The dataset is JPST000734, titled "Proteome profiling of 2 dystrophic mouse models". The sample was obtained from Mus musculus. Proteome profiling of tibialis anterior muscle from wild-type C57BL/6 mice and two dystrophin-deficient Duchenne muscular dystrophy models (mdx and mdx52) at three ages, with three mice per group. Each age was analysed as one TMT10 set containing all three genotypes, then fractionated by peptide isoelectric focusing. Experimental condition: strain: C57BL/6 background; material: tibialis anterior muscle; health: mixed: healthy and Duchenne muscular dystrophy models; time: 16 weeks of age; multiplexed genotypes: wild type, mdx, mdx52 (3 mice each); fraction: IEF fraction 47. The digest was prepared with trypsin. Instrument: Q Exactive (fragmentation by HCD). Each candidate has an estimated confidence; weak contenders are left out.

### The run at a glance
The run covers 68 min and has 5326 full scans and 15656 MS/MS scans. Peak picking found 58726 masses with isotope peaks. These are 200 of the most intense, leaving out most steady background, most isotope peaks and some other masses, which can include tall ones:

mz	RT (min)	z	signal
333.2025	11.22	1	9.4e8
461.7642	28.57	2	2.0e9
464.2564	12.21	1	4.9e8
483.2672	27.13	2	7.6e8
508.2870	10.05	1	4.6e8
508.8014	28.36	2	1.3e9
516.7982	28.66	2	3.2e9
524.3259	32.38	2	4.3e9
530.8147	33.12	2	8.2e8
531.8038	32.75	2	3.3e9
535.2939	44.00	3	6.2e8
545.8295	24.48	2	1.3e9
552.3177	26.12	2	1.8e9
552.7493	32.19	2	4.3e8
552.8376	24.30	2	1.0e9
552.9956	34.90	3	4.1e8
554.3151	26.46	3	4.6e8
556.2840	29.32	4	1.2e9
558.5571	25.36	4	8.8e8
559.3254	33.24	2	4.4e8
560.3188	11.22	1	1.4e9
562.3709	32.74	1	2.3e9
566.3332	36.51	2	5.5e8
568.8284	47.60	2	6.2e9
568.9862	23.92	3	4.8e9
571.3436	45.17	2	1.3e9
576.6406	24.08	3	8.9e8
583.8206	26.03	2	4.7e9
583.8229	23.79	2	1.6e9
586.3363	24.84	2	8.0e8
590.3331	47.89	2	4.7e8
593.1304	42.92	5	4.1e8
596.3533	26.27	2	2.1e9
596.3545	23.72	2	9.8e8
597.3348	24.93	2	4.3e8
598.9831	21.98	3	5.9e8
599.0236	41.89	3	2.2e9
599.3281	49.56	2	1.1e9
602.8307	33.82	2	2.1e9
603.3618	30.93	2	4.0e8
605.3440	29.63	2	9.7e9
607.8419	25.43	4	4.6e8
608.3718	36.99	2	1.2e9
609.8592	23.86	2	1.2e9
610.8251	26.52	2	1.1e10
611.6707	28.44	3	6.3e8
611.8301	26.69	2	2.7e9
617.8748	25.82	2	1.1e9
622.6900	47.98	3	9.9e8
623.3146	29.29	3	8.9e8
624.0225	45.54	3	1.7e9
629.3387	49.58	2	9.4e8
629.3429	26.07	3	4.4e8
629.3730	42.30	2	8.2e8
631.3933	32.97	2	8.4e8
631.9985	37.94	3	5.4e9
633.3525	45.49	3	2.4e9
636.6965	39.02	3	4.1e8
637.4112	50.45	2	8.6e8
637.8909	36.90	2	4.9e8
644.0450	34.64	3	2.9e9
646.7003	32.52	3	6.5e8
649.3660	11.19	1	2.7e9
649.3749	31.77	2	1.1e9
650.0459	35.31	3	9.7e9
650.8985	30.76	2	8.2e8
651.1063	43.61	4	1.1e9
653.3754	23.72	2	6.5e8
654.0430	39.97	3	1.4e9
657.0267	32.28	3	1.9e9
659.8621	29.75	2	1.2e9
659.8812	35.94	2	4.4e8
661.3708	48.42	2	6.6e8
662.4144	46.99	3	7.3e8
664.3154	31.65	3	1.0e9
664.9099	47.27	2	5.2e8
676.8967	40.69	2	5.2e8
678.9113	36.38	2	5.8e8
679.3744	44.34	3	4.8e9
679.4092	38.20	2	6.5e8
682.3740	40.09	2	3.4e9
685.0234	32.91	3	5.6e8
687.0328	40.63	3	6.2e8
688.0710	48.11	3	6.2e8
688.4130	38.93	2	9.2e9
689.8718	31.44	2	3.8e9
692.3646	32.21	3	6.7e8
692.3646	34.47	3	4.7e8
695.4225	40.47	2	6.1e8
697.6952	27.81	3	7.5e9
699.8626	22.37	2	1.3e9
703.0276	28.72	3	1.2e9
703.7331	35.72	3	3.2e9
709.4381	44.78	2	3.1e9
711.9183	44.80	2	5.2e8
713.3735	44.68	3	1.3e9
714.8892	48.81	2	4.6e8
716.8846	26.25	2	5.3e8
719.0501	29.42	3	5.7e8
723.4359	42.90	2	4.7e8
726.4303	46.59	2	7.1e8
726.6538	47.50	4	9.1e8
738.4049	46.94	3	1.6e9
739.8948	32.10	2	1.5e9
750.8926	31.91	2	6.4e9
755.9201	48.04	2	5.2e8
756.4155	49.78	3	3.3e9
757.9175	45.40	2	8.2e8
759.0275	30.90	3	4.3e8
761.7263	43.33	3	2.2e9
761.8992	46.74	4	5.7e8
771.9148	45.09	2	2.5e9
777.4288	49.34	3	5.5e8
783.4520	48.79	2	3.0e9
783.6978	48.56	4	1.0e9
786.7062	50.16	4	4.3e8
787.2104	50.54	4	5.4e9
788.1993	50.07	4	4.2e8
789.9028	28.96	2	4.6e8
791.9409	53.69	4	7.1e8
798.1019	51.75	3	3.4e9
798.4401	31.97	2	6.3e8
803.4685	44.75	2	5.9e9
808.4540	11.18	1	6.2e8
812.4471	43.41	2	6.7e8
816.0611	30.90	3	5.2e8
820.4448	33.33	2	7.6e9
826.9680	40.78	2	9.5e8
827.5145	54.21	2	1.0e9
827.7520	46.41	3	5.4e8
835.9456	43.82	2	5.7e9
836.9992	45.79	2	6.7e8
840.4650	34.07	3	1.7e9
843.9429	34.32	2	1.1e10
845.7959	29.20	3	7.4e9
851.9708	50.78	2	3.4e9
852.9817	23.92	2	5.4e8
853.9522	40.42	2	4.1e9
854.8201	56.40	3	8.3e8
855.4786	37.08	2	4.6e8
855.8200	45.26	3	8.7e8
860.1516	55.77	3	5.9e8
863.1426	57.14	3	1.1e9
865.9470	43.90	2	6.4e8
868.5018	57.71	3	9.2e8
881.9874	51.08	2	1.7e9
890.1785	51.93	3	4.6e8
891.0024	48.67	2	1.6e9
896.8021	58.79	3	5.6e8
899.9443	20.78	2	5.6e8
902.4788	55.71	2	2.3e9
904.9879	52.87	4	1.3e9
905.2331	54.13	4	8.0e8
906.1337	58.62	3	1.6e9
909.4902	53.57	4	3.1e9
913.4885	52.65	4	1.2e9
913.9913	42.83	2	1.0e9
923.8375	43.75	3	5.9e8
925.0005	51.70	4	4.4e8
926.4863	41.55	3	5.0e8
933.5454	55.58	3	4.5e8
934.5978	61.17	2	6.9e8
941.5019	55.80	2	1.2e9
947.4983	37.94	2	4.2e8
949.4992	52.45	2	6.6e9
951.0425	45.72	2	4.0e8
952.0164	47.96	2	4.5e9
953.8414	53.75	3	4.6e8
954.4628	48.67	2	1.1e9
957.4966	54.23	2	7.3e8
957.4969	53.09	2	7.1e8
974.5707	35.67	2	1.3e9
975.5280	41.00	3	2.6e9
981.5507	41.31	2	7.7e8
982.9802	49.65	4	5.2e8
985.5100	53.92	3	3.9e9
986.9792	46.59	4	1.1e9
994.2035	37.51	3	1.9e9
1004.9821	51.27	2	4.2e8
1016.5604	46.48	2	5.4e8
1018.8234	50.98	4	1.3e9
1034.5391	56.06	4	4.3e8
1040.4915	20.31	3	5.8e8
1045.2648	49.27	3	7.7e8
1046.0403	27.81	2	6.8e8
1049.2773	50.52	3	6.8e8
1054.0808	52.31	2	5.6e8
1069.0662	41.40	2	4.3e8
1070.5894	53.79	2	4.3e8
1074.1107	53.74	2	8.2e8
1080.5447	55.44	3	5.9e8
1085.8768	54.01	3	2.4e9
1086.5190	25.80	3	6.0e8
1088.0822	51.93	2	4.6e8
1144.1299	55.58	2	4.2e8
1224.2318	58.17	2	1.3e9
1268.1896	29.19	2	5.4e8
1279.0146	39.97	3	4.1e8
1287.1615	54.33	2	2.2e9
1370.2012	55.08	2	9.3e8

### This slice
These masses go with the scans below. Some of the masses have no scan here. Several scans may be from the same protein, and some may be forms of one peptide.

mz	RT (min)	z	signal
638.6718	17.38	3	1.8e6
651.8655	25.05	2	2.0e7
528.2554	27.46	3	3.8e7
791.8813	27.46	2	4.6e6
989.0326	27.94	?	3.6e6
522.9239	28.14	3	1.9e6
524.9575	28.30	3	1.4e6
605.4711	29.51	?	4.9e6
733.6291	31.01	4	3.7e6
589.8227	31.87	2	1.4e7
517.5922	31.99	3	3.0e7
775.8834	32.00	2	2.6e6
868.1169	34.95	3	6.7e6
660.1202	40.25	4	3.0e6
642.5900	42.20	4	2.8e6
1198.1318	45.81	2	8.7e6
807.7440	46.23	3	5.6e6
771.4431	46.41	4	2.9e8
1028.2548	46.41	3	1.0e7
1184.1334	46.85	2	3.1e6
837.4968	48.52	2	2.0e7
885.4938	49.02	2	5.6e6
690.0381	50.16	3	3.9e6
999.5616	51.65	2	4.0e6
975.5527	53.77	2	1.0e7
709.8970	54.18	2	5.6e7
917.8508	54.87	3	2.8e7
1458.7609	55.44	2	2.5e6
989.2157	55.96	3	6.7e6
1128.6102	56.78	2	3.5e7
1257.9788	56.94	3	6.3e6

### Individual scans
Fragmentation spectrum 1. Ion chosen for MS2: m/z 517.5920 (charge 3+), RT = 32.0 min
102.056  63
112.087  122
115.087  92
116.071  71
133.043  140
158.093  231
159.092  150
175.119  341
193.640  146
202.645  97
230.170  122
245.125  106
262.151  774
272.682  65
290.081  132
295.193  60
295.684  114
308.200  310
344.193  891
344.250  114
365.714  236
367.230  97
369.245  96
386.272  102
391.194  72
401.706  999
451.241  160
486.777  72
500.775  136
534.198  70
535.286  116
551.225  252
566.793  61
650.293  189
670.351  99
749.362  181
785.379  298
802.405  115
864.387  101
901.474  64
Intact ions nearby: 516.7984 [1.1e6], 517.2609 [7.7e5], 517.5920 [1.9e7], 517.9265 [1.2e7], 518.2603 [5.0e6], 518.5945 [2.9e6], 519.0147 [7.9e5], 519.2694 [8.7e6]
Assigned peaks:
175.12 → y1
262.15 → y2
391.19 → y3
551.23 → y4
650.29 → y5
749.36 → y6
864.39 → y7
386.27 → b1
193.64 → b1 2+
344.19 → b3 2+
802.41 → b4
401.71 → b4 2+
901.47 → b5
451.24 → b5 2+
500.78 → b6 2+
158.09 → y1-NH3
245.13 → y2-NH3
534.20 → y4-NH3
670.35 → b3-NH3
785.38 → b4-NH3
290.08 → C[+57.0215]E internal
102.06 → immonium E
112.09 → immonium R-NH3
133.04 → immonium C(cam)
159.09 → immonium W
230.17 → cleaved tag
Best candidate: [+229.1629]-RWDDVVC[+57.0215]ESR [0.99]
From: Laminin subunit beta-2 (Lamb2, Q61292)

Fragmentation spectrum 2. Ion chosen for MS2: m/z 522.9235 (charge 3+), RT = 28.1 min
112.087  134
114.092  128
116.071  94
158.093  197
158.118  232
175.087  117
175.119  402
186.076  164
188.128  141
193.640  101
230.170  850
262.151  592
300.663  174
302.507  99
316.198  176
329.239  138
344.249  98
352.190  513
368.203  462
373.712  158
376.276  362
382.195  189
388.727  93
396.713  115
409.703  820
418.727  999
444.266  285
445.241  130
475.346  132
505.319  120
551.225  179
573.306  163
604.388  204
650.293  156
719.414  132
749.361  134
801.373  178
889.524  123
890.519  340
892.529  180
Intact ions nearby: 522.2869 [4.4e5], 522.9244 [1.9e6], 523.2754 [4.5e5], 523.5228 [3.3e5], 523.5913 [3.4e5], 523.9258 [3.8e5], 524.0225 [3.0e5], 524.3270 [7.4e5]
Compared with scan 1, this peptide measures about 15.99 Da heavier. Recurring here: that scan's b1 2+, y1, y2, y4, y5 and y6. Shifted by that mass, divided by the ion's charge: scan 1's b3 2+ to 352.19, b4 2+ to 409.70.
Assigned peaks:
175.12 → y1
262.15 → y2
551.23 → y4
650.29 → y5
749.36 → y6
193.64 → b1 2+
352.19 → b3 2+
409.70 → b4 2+
158.09 → y1-NH3
801.37 → b4-NH3
112.09 → immonium R-NH3
230.17 → cleaved tag
Best candidate: [+229.1629]-RW[+15.9949]DDVVC[+57.0215]ESR [0.75]
From: Laminin subunit beta-2 (Lamb2, Q61292), if the peptide is right

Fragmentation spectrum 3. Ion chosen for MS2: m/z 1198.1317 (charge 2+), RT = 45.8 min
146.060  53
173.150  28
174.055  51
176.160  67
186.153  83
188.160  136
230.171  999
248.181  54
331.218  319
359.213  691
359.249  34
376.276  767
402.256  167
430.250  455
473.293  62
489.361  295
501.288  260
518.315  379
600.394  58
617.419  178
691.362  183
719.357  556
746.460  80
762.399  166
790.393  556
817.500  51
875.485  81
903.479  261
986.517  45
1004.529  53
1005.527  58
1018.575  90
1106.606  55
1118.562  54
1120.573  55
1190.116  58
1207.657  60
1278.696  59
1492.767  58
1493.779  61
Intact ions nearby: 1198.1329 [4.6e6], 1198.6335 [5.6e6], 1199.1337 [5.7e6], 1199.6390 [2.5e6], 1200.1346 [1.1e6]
Assigned peaks:
376.28 → y1
489.36 → y2
617.42 → y3
746.46 → y4
817.50 → y5
1018.58 → y8
359.21 → b1
430.25 → b2
501.29 → b3
719.36 → b4
790.39 → b5
903.48 → b6
1004.53 → b7
1118.56 → b8
359.25 → y1-NH3
600.39 → y3-NH3
986.52 → b7-H2O
331.22 → a1
402.26 → a2
473.29 → a3
691.36 → a4
762.40 → a5
875.49 → a6
230.17 → cleaved tag
1005.53 → b7 isotope
Best candidate: [+229.1629]-EAAW[+31.9898]AITNATSGGSAEQIK[+229.1629] [0.90]
From: Importin subunit alpha-5 (Kpna1, Q60960)

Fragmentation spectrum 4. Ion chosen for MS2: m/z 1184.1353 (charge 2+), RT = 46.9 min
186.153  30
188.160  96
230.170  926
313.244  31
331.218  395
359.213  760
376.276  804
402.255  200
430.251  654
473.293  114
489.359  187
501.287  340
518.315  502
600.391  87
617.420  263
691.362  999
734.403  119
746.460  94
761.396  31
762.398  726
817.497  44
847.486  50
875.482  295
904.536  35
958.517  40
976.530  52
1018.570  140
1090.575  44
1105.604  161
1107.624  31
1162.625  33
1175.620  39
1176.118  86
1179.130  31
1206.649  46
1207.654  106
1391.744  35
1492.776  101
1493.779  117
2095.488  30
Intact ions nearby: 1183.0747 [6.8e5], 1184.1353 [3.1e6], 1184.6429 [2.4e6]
Compared with scan 3, the neutral mass is about 27.99 Da lighter. Shared peaks include that scan's b2, b3, y1, y2, y3, y4, y5 and y8. Moved by the same mass: that scan's b4 to 691.36, b5 to 762.40, b6 to 875.48, b7 to 976.53, b8 to 1090.58.
Assigned peaks:
376.28 → y1
489.36 → y2
617.42 → y3
746.46 → y4
817.50 → y5
904.54 → y6
1018.57 → y8
1105.60 → y9
1206.65 → y10
1391.74 → y12
1492.78 → y13
359.21 → b1
430.25 → b2
501.29 → b3
691.36 → b4
762.40 → b5
875.48 → b6
976.53 → b7
1090.58 → b8
600.39 → y3-NH3
958.52 → b7-H2O
331.22 → a1
402.26 → a2
473.29 → a3
734.40 → a5
847.49 → a6
1175.62 → prec-NH3 2+
230.17 → cleaved tag
1176.12 → prec-NH3 2+ isotope
1493.78 → y13 isotope
Best candidate: [+229.1629]-EAAW[+3.9949]AITNATSGGSAEQIK[+229.1629] [0.90]
From: Importin subunit alpha-5 (Kpna1, Q60960)

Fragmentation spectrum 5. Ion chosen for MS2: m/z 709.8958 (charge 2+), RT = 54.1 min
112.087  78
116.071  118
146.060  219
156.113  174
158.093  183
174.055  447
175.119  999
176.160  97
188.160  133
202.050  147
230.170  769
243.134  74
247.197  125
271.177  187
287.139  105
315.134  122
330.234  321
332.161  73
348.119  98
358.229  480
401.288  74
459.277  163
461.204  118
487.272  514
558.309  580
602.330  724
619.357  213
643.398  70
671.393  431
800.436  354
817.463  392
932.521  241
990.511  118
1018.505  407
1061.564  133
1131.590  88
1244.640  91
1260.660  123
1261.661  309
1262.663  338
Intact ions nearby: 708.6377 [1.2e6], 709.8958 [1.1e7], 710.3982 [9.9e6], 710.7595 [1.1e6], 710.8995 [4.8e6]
Assigned peaks:
175.12 → y1
401.29 → y3
619.36 → y4
932.52 → y7
1061.56 → y8
358.23 → b1
487.27 → b2
558.31 → b3
671.39 → b4
800.44 → b5
1018.51 → b6
1131.59 → b7
158.09 → y1-NH3
271.18 → y2-NH3
602.33 → y4-NH3
330.23 → a1
459.28 → a2
643.40 → a4
990.51 → a6
243.13 → LE internal
332.16 → W[+31.9898]L internal
348.12 → EW[+31.9898] internal
461.20 → LEW[+31.9898] internal
112.09 → immonium R-NH3
230.17 → cleaved tag
Best candidate: [+229.1629]-QEALEW[+31.9898]LIR [0.90]
From: Xaa-Pro aminopeptidase 1 (Xpnpep1, Q6P1B1)

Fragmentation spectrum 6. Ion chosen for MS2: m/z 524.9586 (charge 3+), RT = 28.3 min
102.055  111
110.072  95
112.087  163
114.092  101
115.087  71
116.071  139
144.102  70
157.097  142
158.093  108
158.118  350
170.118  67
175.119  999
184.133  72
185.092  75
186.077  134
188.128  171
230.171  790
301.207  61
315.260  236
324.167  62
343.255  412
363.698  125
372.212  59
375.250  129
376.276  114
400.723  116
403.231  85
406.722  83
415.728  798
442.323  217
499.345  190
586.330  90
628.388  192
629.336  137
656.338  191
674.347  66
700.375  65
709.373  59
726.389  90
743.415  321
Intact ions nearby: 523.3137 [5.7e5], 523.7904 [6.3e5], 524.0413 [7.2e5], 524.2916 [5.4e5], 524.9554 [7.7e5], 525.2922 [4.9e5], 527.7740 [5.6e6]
Assigned peaks:
175.12 → y1
403.23 → y3
372.21 → y6 2+
415.73 → y7 2+
343.26 → b1
442.32 → b2
499.35 → b3
628.39 → b4
743.42 → b5
158.09 → y1-NH3
629.34 → y5-NH3
726.39 → y6-NH3
363.70 → y6-NH3 2+
406.72 → y7-H2O 2+
315.26 → a1
157.10 → VG internal
185.09 → SP internal
102.06 → immonium E
112.09 → immonium R-NH3
230.17 → cleaved tag
Best candidate: [+229.1629]-IVGEDSPSRLDR [0.99]
From: Nuclear receptor corepressor 2 (Ncor2, Q9WU42)

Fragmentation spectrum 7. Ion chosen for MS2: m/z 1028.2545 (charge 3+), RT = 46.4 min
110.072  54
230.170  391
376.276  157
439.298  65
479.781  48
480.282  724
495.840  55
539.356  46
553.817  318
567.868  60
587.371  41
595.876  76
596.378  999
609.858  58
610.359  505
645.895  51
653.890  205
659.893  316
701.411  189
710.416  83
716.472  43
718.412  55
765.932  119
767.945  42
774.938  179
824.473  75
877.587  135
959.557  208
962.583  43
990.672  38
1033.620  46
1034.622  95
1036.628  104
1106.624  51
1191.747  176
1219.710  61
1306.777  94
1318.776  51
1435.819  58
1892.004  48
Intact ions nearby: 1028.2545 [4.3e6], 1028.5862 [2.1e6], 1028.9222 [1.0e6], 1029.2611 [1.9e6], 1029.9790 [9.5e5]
Assigned peaks:
376.28 → y1
877.59 → y4
439.30 → y4 2+
990.67 → y5
495.84 → y5 2+
539.36 → y6 2+
567.87 → y7 2+
1191.75 → y8
596.38 → y8 2+
1306.78 → y9
653.89 → y9 2+
1435.82 → y10
718.41 → y10 2+
767.95 → y11 2+
716.47 → b2
959.56 → b5
480.28 → b5 2+
1106.62 → b6
553.82 → b6 2+
1219.71 → b7
610.36 → b7 2+
1318.78 → b8
659.89 → b8 2+
710.42 → b9 2+
774.94 → b10 2+
824.47 → b11 2+
1892.00 → b13
587.37 → y8-H2O 2+
701.41 → b9-H2O 2+
765.93 → b10-H2O 2+
230.17 → cleaved tag
Best candidate: [+229.1629]-EK[+229.1629]GADFLVTEVEN[+0.9840]GGSLGSK[+229.1629]K[+229.1629] [0.99]
From: Pyruvate kinase PKM (Pkm, P52480)

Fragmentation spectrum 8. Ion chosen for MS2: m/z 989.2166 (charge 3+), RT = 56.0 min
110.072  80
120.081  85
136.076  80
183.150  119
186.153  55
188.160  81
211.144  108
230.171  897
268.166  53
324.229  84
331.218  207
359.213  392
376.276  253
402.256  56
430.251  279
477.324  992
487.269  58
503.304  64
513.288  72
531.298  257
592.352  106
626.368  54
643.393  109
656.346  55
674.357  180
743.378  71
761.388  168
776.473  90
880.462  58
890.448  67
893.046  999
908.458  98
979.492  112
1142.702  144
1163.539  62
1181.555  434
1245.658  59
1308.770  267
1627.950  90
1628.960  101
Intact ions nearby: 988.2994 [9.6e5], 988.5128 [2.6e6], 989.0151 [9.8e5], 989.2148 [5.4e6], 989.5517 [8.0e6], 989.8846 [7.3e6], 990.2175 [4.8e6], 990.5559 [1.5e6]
Assigned peaks:
376.28 → y1
477.32 → y2
592.35 → y3
776.47 → y5
1142.70 → y9
893.05 → y14 2+
359.21 → b1
430.25 → b2
531.30 → b3
674.36 → b4
761.39 → b5
908.46 → b6
979.49 → b7
1181.56 → b9
513.29 → b3-H2O
656.35 → b4-H2O
743.38 → b5-H2O
890.45 → b6-H2O
1163.54 → b9-H2O
331.22 → a1
402.26 → a2
503.30 → a3
880.46 → a6
183.15 → PI-CO internal
211.14 → PI internal
268.17 → PVA internal
324.23 → PIL internal
643.39 → PILYR internal
120.08 → immonium F
136.08 → immonium Y
230.17 → cleaved tag
Best candidate: [+229.1629]-EATE[+14.0157]SFASDPILYRPVAVALDTK[+229.1629] [0.90]
From: Pyruvate kinase PKM (Pkm, P52480)

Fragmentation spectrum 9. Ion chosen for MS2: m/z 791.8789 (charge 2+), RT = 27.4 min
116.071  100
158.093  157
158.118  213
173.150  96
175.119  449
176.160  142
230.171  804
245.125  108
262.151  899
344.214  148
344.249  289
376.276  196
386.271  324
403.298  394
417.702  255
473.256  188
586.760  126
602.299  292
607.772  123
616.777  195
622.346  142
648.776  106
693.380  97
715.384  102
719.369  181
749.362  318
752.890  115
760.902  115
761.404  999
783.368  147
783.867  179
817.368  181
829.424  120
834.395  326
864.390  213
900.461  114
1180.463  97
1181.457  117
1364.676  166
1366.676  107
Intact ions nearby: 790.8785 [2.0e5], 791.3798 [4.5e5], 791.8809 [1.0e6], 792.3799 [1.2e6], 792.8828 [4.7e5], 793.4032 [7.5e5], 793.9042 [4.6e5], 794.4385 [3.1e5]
Relative to scan 1, the neutral mass is about 31.99 Da heavier. Recurring here: scan 1's b1, y1, y2, y6 and y7. Shifted by that mass: that scan's b4 to 834.40.
Assigned peaks:
175.12 → y1
262.15 → y2
749.36 → y6
864.39 → y7
386.27 → b1
719.37 → b3
834.40 → b4
158.09 → y1-NH3
245.13 → y2-NH3
1180.46 → y9-NH3
817.37 → b4-NH3
783.37 → prec-NH3 2+
230.17 → cleaved tag
783.87 → prec-NH3 2+ isotope
1181.46 → y9-NH3 isotope
Best candidate: [+229.1629]-RW[+31.9898]DDVVC[+57.0215]ESR [0.90]
From: Laminin subunit beta-2 (Lamb2, Q61292)

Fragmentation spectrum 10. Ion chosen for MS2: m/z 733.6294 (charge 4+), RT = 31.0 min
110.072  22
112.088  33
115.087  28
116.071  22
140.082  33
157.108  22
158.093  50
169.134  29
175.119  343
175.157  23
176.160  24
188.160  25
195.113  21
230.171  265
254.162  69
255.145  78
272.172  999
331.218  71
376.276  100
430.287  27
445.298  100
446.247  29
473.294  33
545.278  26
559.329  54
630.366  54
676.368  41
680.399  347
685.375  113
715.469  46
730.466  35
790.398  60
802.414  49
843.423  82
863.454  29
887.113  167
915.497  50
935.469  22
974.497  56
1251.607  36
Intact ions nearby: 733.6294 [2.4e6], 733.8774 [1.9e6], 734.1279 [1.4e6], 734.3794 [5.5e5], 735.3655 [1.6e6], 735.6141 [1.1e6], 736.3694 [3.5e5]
Assigned peaks:
175.12 → y1
272.17 → y2
331.22 → b1
430.29 → b2
559.33 → b3
630.37 → b4
790.40 → b5
843.42 → b13 2+
887.11 → b19 3+
157.11 → y1-H2O
158.09 → y1-NH3
254.16 → y2-H2O
255.15 → y2-NH3
445.30 → K[+229.1629]D-CO internal
473.29 → K[+229.1629]D internal
112.09 → immonium R-NH3
230.17 → cleaved tag
Best candidate: [+229.1629]-TVEAC[+57.0215]PVIREEGDNC[+57.0215]QVK[+229.1629]DPR with an M+1 precursor [0.90]
From: Cation-independent mannose-6-phosphate receptor (Igf2r, Q07113)

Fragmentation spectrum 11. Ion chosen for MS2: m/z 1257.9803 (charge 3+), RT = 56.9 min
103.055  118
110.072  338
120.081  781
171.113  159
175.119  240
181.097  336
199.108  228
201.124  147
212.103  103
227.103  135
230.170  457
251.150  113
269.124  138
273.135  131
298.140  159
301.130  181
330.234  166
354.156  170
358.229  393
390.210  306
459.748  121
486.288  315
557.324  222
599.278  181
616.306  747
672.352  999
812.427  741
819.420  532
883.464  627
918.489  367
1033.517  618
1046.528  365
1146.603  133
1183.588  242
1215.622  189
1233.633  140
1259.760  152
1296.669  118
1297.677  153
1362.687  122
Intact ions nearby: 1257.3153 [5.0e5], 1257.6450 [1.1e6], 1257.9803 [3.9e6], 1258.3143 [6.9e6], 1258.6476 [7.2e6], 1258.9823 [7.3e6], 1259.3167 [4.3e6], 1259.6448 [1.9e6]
Assigned peaks:
175.12 → y1
390.21 → y3
616.31 → y5
812.43 → y7
883.46 → y8
1046.53 → y9
1183.59 → y10
1296.67 → y11
358.23 → b1
486.29 → b2
557.32 → b3
672.35 → b4
819.42 → b5
918.49 → b6
1033.52 → b7
1146.60 → b8
1233.63 → b9
599.28 → y5-NH3
1215.62 → b9-H2O
1362.69 → b10-H2O
330.23 → a1
171.11 → PT-CO internal
181.10 → PT-H2O internal
199.11 → PT internal
201.12 → LS internal
212.10 → PN internal
227.10 → PE internal
251.15 → IH internal
269.12 → GPN internal
273.14 → HY-CO internal
301.13 → HY internal
110.07 → immonium H
120.08 → immonium F
230.17 → cleaved tag
1297.68 → y11 isotope
Best candidate: [+229.1629]-QQADFVDLSFPTISSTGPNGAIIHYAPVPETNR [0.99]
From: Xaa-Pro aminopeptidase 1 (Xpnpep1, Q6P1B1)

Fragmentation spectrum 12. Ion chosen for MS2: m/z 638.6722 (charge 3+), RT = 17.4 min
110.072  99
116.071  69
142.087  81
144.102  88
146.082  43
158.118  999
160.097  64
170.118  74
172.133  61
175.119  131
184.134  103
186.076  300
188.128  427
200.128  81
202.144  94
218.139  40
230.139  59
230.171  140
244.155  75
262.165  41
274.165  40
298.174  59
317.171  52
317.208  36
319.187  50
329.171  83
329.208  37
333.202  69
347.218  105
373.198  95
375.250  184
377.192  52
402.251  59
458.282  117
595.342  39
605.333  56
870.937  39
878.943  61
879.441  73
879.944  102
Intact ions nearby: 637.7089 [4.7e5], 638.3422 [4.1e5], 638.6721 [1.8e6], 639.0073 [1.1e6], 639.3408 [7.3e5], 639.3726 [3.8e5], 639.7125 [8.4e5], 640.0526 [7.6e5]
Assigned peaks:
175.12 → y1
402.25 → y5 2+
458.28 → b1
595.34 → b2
298.17 → b2 2+
110.07 → immonium H
230.17 → cleaved tag
Best candidate: [+229.1629]-K[+100.0160]HEEEEAK[+229.1629]AER [0.40]
From: Proteasome subunit alpha type-4 (Psma4, Q9R1P0), if the peptide is right

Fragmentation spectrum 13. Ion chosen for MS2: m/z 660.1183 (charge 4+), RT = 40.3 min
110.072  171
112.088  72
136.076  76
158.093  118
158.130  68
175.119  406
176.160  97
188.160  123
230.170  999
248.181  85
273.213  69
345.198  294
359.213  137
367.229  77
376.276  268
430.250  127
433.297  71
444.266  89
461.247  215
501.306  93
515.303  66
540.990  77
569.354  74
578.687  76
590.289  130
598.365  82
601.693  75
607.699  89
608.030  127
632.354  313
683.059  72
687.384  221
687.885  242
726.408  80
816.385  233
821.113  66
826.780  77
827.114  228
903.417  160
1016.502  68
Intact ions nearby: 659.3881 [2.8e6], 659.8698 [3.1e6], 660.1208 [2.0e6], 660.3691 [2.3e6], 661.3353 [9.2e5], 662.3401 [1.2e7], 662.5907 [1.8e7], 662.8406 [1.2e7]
Assigned peaks:
175.12 → y1
461.25 → y4
590.29 → y5
816.39 → y7
903.42 → y8
1016.50 → y9
687.38 → y10 2+
345.20 → b1
444.27 → b2
515.30 → b3
501.31 → b5 2+
632.35 → b7 2+
540.99 → b8 3+
578.69 → b9 3+
607.70 → b10 3+
683.06 → b12 3+
158.09 → y1-NH3
112.09 → immonium R-NH3
230.17 → cleaved tag
608.03 → b10 3+ isotope
687.89 → y10 2+ isotope
Best candidate: [+229.1629]-DVAK[+229.1629]EFDK[+229.1629]LSPEESQAR with an M+1 precursor [0.99]
From: Reticulocalbin-3 (Rcn3, Q8BH97)

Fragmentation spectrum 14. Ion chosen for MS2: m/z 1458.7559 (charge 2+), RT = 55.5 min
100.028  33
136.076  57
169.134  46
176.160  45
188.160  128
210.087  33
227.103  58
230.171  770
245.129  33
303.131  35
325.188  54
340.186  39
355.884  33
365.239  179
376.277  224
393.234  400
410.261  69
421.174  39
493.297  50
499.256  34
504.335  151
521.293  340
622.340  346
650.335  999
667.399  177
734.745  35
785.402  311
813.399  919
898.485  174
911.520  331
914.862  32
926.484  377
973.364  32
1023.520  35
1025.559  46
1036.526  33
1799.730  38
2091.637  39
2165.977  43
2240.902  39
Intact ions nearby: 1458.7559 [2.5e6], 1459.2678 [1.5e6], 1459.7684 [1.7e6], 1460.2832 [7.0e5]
Assigned peaks:
376.28 → y1
504.34 → y2
667.40 → y3
911.52 → y5
1025.56 → y6
393.23 → b1
521.29 → b2
650.34 → b3
813.40 → b4
926.48 → b5
365.24 → a1
493.30 → a2
622.34 → a3
785.40 → a4
898.49 → a5
227.10 → PE internal
245.13 → PF internal
303.13 → SGAS internal
325.19 → PVQ internal
340.19 → PEL internal
421.17 → QEY internal
136.08 → immonium Y
230.17 → cleaved tag
Best candidate: [+229.1629]-YQEYIPVQSGASPELNPFYQK[+229.1629] [0.90]
From: ATP-dependent RNA helicase DHX29 (Dhx29, Q6PGC1)

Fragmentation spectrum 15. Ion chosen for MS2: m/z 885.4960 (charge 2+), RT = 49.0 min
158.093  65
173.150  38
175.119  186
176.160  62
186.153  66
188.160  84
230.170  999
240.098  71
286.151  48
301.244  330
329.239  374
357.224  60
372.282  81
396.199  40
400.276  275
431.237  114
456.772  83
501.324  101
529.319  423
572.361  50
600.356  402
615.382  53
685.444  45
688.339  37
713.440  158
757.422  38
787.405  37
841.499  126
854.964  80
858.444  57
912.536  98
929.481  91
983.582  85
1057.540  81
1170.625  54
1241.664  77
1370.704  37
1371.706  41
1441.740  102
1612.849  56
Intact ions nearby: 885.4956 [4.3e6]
Assigned peaks:
175.12 → y1
431.24 → y3
688.34 → y5
787.41 → y6
858.44 → y7
929.48 → y8
1057.54 → y9
1170.63 → y10
1241.66 → y11
1370.70 → y12
1441.74 → y13
329.24 → b1
400.28 → b2
529.32 → b3
600.36 → b4
713.44 → b5
841.50 → b6
912.54 → b7
983.58 → b8
158.09 → y1-NH3
286.15 → y2-NH3
301.24 → a1
372.28 → a2
501.32 → a3
572.36 → a4
685.44 → a5
230.17 → cleaved tag
1371.71 → y12 isotope
Best candidate: [+229.1629]-VAEAIQAAVQEQQR [0.90]
From: Coiled-coil domain-containing protein 91 (Ccdc91, Q9D8L5)

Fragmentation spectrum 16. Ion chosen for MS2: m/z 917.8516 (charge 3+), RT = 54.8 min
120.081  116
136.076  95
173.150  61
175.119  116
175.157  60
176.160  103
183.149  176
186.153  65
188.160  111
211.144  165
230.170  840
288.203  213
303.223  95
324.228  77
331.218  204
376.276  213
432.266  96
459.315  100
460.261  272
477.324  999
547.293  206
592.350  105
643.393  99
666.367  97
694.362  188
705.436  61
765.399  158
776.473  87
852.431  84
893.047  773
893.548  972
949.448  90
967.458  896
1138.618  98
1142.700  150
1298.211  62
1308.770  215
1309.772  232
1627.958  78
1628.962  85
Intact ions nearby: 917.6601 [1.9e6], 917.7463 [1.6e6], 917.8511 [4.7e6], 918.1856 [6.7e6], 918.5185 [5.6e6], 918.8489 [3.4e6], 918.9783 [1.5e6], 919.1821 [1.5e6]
Relative to scan 8, this peptide measures about 214.10 Da lighter. The peaks in common include scan 8's y1, y2, y3, y5, y9 and y14 2+. Shifted by that mass: that scan's b4 to 460.26 (b2 here), b5 to 547.29 (b3 here), b6 to 694.36 (b4 here), b7 to 765.40 (b5 here), b9 to 967.46 (b7 here).
Assigned peaks:
376.28 → y1
477.32 → y2
592.35 → y3
705.44 → y4
776.47 → y5
1142.70 → y9
893.05 → y14 2+
331.22 → b1
460.26 → b2
547.29 → b3
694.36 → b4
765.40 → b5
852.43 → b6
967.46 → b7
459.32 → y2-H2O
949.45 → b7-H2O
303.22 → a1
432.27 → a2
666.37 → a4
183.15 → PI-CO internal
211.14 → PI internal
324.23 → PIL internal
643.39 → PILYR internal
120.08 → immonium F
136.08 → immonium Y
230.17 → cleaved tag
893.55 → y14 2+ isotope
Best candidate: [+229.1629]-TESFASDPILYRPVAVALDTK[+229.1629] [0.99]
From: Pyruvate kinase PKM (Pkm, P52480)

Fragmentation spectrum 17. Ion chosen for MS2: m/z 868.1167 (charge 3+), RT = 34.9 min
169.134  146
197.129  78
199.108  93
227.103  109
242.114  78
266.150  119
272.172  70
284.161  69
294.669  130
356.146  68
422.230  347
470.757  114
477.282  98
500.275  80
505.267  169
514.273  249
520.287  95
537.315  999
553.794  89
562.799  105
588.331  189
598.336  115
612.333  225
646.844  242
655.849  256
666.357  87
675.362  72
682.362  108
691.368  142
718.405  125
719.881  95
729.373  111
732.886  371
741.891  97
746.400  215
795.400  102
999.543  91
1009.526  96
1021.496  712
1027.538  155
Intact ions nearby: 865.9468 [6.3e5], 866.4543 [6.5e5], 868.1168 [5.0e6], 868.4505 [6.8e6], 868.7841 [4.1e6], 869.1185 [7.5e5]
Assigned peaks:
272.17 → y2
537.32 → y5
666.36 → y6
795.40 → y7
1021.50 → y9
588.33 → b3
294.67 → b3 2+
675.36 → b4
746.40 → b5
422.23 → b6 2+
470.76 → b7 2+
1027.54 → b8
514.27 → b8 2+
562.80 → b9 2+
612.33 → b10 2+
655.85 → b11 2+
691.37 → b12 2+
741.89 → b13 2+
520.29 → y5-NH3
729.37 → b5-NH3
1009.53 → b8-H2O
505.27 → b8-H2O 2+
553.79 → b9-H2O 2+
646.84 → b11-H2O 2+
682.36 → b12-H2O 2+
732.89 → b13-H2O 2+
718.41 → a5
999.54 → a8
169.13 → PV-CO internal
197.13 → PV internal
199.11 → PE-CO internal
227.10 → PE internal
266.15 → APP internal
284.16 → SPV internal
356.15 → PEE internal
Best candidate: [+229.1629]-RSDSAPPSPVSATVPEEEPPAPR [0.99]
From: Junctophilin-2 (Jph2, Q9ET78)

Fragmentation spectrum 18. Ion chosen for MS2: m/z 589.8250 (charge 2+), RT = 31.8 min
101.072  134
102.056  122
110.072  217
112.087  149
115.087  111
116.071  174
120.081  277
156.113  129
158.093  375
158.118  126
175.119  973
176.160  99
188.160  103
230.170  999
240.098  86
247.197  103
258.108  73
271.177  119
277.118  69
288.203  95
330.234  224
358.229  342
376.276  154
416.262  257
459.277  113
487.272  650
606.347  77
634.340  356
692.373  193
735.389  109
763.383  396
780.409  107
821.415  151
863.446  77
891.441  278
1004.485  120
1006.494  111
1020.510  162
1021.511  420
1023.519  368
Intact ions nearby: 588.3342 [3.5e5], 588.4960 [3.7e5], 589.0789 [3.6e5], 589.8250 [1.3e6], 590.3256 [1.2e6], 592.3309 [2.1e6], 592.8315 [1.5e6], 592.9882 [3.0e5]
Assigned peaks:
175.12 → y1
288.20 → y2
416.26 → y3
692.37 → y5
821.42 → y6
358.23 → b1
487.27 → b2
634.34 → b3
763.38 → b4
891.44 → b5
158.09 → y1-NH3
271.18 → y2-NH3
330.23 → a1
459.28 → a2
606.35 → a3
735.39 → a4
863.45 → a5
240.10 → EQ-H2O internal
258.11 → EQ internal
277.12 → EF internal
101.07 → immonium Q
102.06 → immonium E
112.09 → immonium R-NH3
120.08 → immonium F
230.17 → cleaved tag
Best candidate: [+229.1629]-QEFEQLR [0.99]
From: Nexilin (Nexn, Q7TPW1)

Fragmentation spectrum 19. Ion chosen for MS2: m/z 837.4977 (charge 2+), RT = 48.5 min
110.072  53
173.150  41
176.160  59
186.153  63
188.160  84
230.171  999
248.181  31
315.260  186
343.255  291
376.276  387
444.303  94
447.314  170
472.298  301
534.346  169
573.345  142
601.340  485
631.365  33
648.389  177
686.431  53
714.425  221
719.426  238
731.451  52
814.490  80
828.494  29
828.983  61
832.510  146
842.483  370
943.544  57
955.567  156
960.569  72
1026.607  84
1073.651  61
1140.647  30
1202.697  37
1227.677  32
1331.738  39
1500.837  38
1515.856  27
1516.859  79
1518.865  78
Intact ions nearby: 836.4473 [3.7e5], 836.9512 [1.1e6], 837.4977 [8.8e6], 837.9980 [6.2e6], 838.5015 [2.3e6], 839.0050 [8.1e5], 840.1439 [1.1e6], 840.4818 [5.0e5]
Assigned peaks:
376.28 → y1
447.31 → y2
534.35 → y3
648.39 → y4
719.43 → y5
832.51 → y6
960.57 → y7
1073.65 → y8
1202.70 → y9
1331.74 → y10
343.26 → b1
472.30 → b2
601.34 → b3
714.43 → b4
842.48 → b5
955.57 → b6
1026.61 → b7
1140.65 → b8
1227.68 → b9
631.37 → y4-NH3
943.54 → y7-NH3
315.26 → a1
444.30 → a2
573.35 → a3
686.43 → a4
814.49 → a5
828.49 → prec-H2O 2+
828.98 → prec-NH3 2+
230.17 → cleaved tag
Best candidate: [+229.1629]-LEELQLANSAK[+229.1629] [0.99]
From: Myotubularin (Mtm1, Q9Z2C5)

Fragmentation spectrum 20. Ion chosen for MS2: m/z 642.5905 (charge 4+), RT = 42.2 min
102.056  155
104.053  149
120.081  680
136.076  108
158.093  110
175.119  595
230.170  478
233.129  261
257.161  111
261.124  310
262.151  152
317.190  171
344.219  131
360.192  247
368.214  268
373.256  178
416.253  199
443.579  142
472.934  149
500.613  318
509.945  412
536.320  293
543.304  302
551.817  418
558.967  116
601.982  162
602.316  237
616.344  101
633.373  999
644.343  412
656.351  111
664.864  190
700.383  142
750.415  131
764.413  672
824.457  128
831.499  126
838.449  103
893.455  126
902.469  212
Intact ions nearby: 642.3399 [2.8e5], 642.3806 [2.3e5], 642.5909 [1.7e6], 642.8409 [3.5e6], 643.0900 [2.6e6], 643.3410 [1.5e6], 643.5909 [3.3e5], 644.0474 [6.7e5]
Assigned peaks:
175.12 → y1
373.26 → y3
536.32 → y4
633.37 → y5
317.19 → y5 2+
764.41 → y6
893.46 → y7
831.50 → b3
416.25 → b3 2+
551.82 → b5 2+
368.21 → b5 3+
664.86 → b7 2+
443.58 → b7 3+
700.38 → b8 2+
509.95 → b9 3+
558.97 → b10 3+
902.47 → b11 2+
601.98 → b11 3+
158.09 → y1-NH3
257.16 → y2-NH3
616.34 → y5-NH3
543.30 → b5-NH3 2+
656.35 → b7-NH3 2+
233.13 → PY-CO internal
261.12 → PY internal
360.19 → PYV internal
102.06 → immonium E
104.05 → immonium M
120.08 → immonium F
136.08 → immonium Y
230.17 → cleaved tag
602.32 → b11 3+ isotope
Best candidate: [+229.1629]-EK[+229.1629]DRDPEAQFEMPYVVR [0.99]
From: Protein arginine N-methyltransferase 5 (Prmt5, Q8CIG8)

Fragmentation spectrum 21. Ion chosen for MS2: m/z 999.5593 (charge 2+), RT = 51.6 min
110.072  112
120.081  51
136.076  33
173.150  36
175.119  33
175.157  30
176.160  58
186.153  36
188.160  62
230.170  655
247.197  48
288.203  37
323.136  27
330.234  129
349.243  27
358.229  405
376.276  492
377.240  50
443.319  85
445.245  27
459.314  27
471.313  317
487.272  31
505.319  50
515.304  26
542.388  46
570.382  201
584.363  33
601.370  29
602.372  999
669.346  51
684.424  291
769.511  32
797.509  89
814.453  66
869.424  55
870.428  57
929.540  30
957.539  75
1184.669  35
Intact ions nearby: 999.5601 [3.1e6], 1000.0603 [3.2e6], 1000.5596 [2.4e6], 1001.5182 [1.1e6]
Assigned peaks:
376.28 → y1
505.32 → y2
602.37 → y3
814.45 → y5
358.23 → b1
471.31 → b2
570.38 → b3
684.42 → b4
797.51 → b5
957.54 → b6
1184.67 → b8
584.36 → y3-H2O
330.23 → a1
443.32 → a2
542.39 → a3
769.51 → a5
929.54 → a6
230.17 → cleaved tag
Best candidate: [+229.1629]-QLVNIC[+57.0215]INPDPEK[+229.1629] [0.99]
From: Serine/threonine-protein kinase Nek7 (Nek7, Q9ES74)

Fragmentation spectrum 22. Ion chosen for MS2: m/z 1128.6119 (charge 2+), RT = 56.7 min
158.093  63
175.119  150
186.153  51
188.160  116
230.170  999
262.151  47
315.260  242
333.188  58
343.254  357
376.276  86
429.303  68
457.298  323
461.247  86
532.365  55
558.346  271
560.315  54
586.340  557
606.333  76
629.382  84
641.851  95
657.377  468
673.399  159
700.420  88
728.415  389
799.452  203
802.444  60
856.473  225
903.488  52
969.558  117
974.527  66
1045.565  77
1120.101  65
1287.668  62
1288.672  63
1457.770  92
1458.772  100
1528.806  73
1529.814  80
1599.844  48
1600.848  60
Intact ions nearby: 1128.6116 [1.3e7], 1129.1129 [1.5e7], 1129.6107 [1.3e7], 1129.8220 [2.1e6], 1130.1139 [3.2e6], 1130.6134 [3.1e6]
Assigned peaks:
175.12 → y1
262.15 → y2
333.19 → y3
461.25 → y4
560.32 → y5
673.40 → y6
802.44 → y7
903.49 → y8
974.53 → y9
1045.57 → y10
1287.67 → y12
1457.77 → y14
1528.81 → y15
1599.84 → y16
343.25 → b1
457.30 → b2
586.34 → b3
657.38 → b4
728.42 → b5
799.45 → b6
856.47 → b7
969.56 → b8
158.09 → y1-NH3
315.26 → a1
429.30 → a2
558.35 → a3
629.38 → a4
700.42 → a5
1120.10 → prec-NH3 2+
230.17 → cleaved tag
1288.67 → y12 isotope
1458.77 → y14 isotope
1529.81 → y15 isotope
1600.85 → y16 isotope
Best candidate: [+229.1629]-LNEAAAGLNQAATELVQASR [0.99]
From: Talin-1 (Tln1, P26039)

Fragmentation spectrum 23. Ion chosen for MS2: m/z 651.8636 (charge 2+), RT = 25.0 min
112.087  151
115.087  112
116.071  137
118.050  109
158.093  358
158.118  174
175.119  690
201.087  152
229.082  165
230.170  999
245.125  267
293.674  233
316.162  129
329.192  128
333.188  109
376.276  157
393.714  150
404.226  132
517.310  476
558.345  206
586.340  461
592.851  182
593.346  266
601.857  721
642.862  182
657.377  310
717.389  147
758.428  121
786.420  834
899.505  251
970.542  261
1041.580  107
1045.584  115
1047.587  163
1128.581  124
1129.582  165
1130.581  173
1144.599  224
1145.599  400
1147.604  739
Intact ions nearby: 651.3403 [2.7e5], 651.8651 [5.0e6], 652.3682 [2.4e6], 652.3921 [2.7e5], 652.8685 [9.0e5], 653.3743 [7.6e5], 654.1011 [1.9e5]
Assigned peaks:
175.12 → y1
333.19 → y3
404.23 → y4
517.31 → y5
717.39 → y7
586.34 → b2
657.38 → b3
786.42 → b4
393.71 → b4 2+
899.51 → b5
970.54 → b6
1041.58 → b7
158.09 → y1-NH3
245.13 → y2-NH3
316.16 → y3-NH3
558.35 → a2
758.43 → a4
642.86 → prec-H2O 2+
201.09 → AE internal
112.09 → immonium R-NH3
230.17 → cleaved tag
Best candidate: [+229.1629]-QK[+100.0160]AEIAASR [0.90]
From: Junctophilin-2 (Jph2, Q9ET78) (or a close relative)

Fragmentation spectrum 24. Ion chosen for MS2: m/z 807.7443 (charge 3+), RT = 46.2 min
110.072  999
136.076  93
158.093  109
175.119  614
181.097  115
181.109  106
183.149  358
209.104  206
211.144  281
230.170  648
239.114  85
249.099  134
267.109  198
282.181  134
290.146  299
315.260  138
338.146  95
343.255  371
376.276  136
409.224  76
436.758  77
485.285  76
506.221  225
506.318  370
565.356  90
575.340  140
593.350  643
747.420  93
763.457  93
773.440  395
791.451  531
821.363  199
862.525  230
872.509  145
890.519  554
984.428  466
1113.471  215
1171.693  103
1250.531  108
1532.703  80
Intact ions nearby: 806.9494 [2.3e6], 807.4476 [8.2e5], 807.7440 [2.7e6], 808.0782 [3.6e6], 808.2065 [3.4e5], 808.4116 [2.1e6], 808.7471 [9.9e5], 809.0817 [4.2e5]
Assigned peaks:
175.12 → y1
290.15 → y2
506.22 → y4
821.36 → y7
984.43 → y8
1113.47 → y9
1250.53 → y10
343.26 → b1
506.32 → b2
593.35 → b3
791.45 → b5
890.52 → b6
1171.69 → b9
158.09 → y1-NH3
575.34 → b3-H2O
773.44 → b5-H2O
872.51 → b6-H2O
315.26 → a1
565.36 → a3
763.46 → a5
862.53 → a6
181.11 → AH-CO internal
183.15 → PL-CO internal
209.10 → AH internal
211.14 → PL internal
239.11 → HE-CO internal
249.10 → HE-H2O internal
267.11 → HE internal
282.18 → PLA internal
338.15 → AHE internal
110.07 → immonium H
136.08 → immonium Y
230.17 → cleaved tag
Best candidate: [+229.1629]-LYSPTVPLAHEYSVESEDR [0.99]
From: Ribosomal oxygenase 2 (Riox2, Q8CD15)

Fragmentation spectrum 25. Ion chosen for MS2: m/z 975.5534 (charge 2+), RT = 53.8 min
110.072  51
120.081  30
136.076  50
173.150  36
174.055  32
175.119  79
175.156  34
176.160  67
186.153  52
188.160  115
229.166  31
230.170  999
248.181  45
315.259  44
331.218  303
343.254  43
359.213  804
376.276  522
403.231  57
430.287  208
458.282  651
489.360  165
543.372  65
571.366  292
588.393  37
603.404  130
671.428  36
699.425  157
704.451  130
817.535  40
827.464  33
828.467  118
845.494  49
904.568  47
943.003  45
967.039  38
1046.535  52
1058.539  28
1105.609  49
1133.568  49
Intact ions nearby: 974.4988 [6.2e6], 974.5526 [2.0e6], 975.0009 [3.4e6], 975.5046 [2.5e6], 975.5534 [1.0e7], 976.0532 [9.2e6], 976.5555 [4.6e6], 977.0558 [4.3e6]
Assigned peaks:
376.28 → y1
489.36 → y2
603.40 → y3
704.45 → y4
817.54 → y5
904.57 → y6
359.21 → b1
458.28 → b2
571.37 → b3
699.43 → b4
828.47 → b5
1046.54 → b6
1133.57 → b7
1105.61 → y7-NH3
331.22 → a1
430.29 → a2
543.37 → a3
671.43 → a4
967.04 → prec-NH3 2+
230.17 → cleaved tag
Best candidate: [+229.1629]-EVIQEW[+31.9898]SLTNIK[+229.1629] [0.90]
From: Talin-1 (Tln1, P26039)

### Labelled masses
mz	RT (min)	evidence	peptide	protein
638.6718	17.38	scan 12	[+229.1629]-K[+100.0160]HEEEEAK[+229.1629]AER (only a guess)	Psma4, if the peptide is right
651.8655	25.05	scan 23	[+229.1629]-QK[+100.0160]AEIAASR	Jph2 (or a close relative)
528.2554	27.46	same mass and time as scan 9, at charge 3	[+229.1629]-RW[+31.9898]DDVVC[+57.0215]ESR	Lamb2
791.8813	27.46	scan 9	[+229.1629]-RW[+31.9898]DDVVC[+57.0215]ESR	Lamb2
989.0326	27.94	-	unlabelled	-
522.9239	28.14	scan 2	[+229.1629]-RW[+15.9949]DDVVC[+57.0215]ESR (uncertain)	Lamb2, if the peptide is right
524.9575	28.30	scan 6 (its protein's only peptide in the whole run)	[+229.1629]-IVGEDSPSRLDR	Ncor2 (rests on one peptide)
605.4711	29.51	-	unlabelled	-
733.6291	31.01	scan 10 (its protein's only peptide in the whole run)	[+229.1629]-TVEAC[+57.0215]PVIREEGDNC[+57.0215]QVK[+229.1629]DPR with an M+1 precursor	Igf2r (rests on one peptide)
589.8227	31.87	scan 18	[+229.1629]-QEFEQLR	Nexn
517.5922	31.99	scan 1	[+229.1629]-RWDDVVC[+57.0215]ESR	Lamb2
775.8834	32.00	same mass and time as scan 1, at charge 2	[+229.1629]-RWDDVVC[+57.0215]ESR	Lamb2
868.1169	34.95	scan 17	[+229.1629]-RSDSAPPSPVSATVPEEEPPAPR	Jph2
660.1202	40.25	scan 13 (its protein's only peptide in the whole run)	[+229.1629]-DVAK[+229.1629]EFDK[+229.1629]LSPEESQAR with an M+1 precursor	Rcn3 (rests on one peptide)
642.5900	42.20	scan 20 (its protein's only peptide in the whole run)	[+229.1629]-EK[+229.1629]DRDPEAQFEMPYVVR	Prmt5 (rests on one peptide)
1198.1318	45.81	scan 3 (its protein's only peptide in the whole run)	[+229.1629]-EAAW[+31.9898]AITNATSGGSAEQIK[+229.1629]	Kpna1 (rests on one peptide)
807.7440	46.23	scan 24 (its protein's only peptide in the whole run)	[+229.1629]-LYSPTVPLAHEYSVESEDR	Riox2 (rests on one peptide)
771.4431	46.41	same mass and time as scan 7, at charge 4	[+229.1629]-EK[+229.1629]GADFLVTEVEN[+0.9840]GGSLGSK[+229.1629]K[+229.1629]	Pkm
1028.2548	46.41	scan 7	[+229.1629]-EK[+229.1629]GADFLVTEVEN[+0.9840]GGSLGSK[+229.1629]K[+229.1629]	Pkm
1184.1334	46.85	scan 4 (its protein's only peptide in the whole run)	[+229.1629]-EAAW[+3.9949]AITNATSGGSAEQIK[+229.1629]	Kpna1 (rests on one peptide)
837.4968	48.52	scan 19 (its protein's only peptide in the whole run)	[+229.1629]-LEELQLANSAK[+229.1629]	Mtm1 (rests on one peptide)
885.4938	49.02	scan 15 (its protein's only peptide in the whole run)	[+229.1629]-VAEAIQAAVQEQQR	Ccdc91 (rests on one peptide)
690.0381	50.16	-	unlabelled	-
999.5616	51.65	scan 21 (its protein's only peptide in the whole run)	[+229.1629]-QLVNIC[+57.0215]INPDPEK[+229.1629]	Nek7 (rests on one peptide)
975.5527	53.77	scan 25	[+229.1629]-EVIQEW[+31.9898]SLTNIK[+229.1629]	Tln1
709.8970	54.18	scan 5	[+229.1629]-QEALEW[+31.9898]LIR	Xpnpep1
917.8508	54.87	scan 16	[+229.1629]-TESFASDPILYRPVAVALDTK[+229.1629]	Pkm
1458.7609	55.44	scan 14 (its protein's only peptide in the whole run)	[+229.1629]-YQEYIPVQSGASPELNPFYQK[+229.1629]	Dhx29 (rests on one peptide)
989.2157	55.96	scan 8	[+229.1629]-EATE[+14.0157]SFASDPILYRPVAVALDTK[+229.1629]	Pkm
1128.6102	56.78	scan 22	[+229.1629]-LNEAAAGLNQAATELVQASR	Tln1
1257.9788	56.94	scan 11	[+229.1629]-QQADFVDLSFPTISSTGPNGAIIHYAPVPETNR	Xpnpep1

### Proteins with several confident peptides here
- Scans 5 and 11: 2 peptides of Xaa-Pro aminopeptidase 1 (Xpnpep1, Q6P1B1). These scans cover residues 372-404 and 606-614 of its 623 residues.
- Scans 7, 8 and 16: 3 peptides of Pyruvate kinase PKM (Pkm, P52480). These scans cover residues 93-115 and 187-207 of its 531 residues.
- Scans 17 and 23: 2 peptides of Junctophilin-2 (Jph2, Q9ET78). These scans cover residues 376-384 and 590-612 of its 696 residues. 1 of the peptides could also come from a close relative.
- Scans 22 and 25: 2 peptides of Talin-1 (Tln1, P26039). These scans cover residues 346-357 and 1242-1261 of its 2541 residues.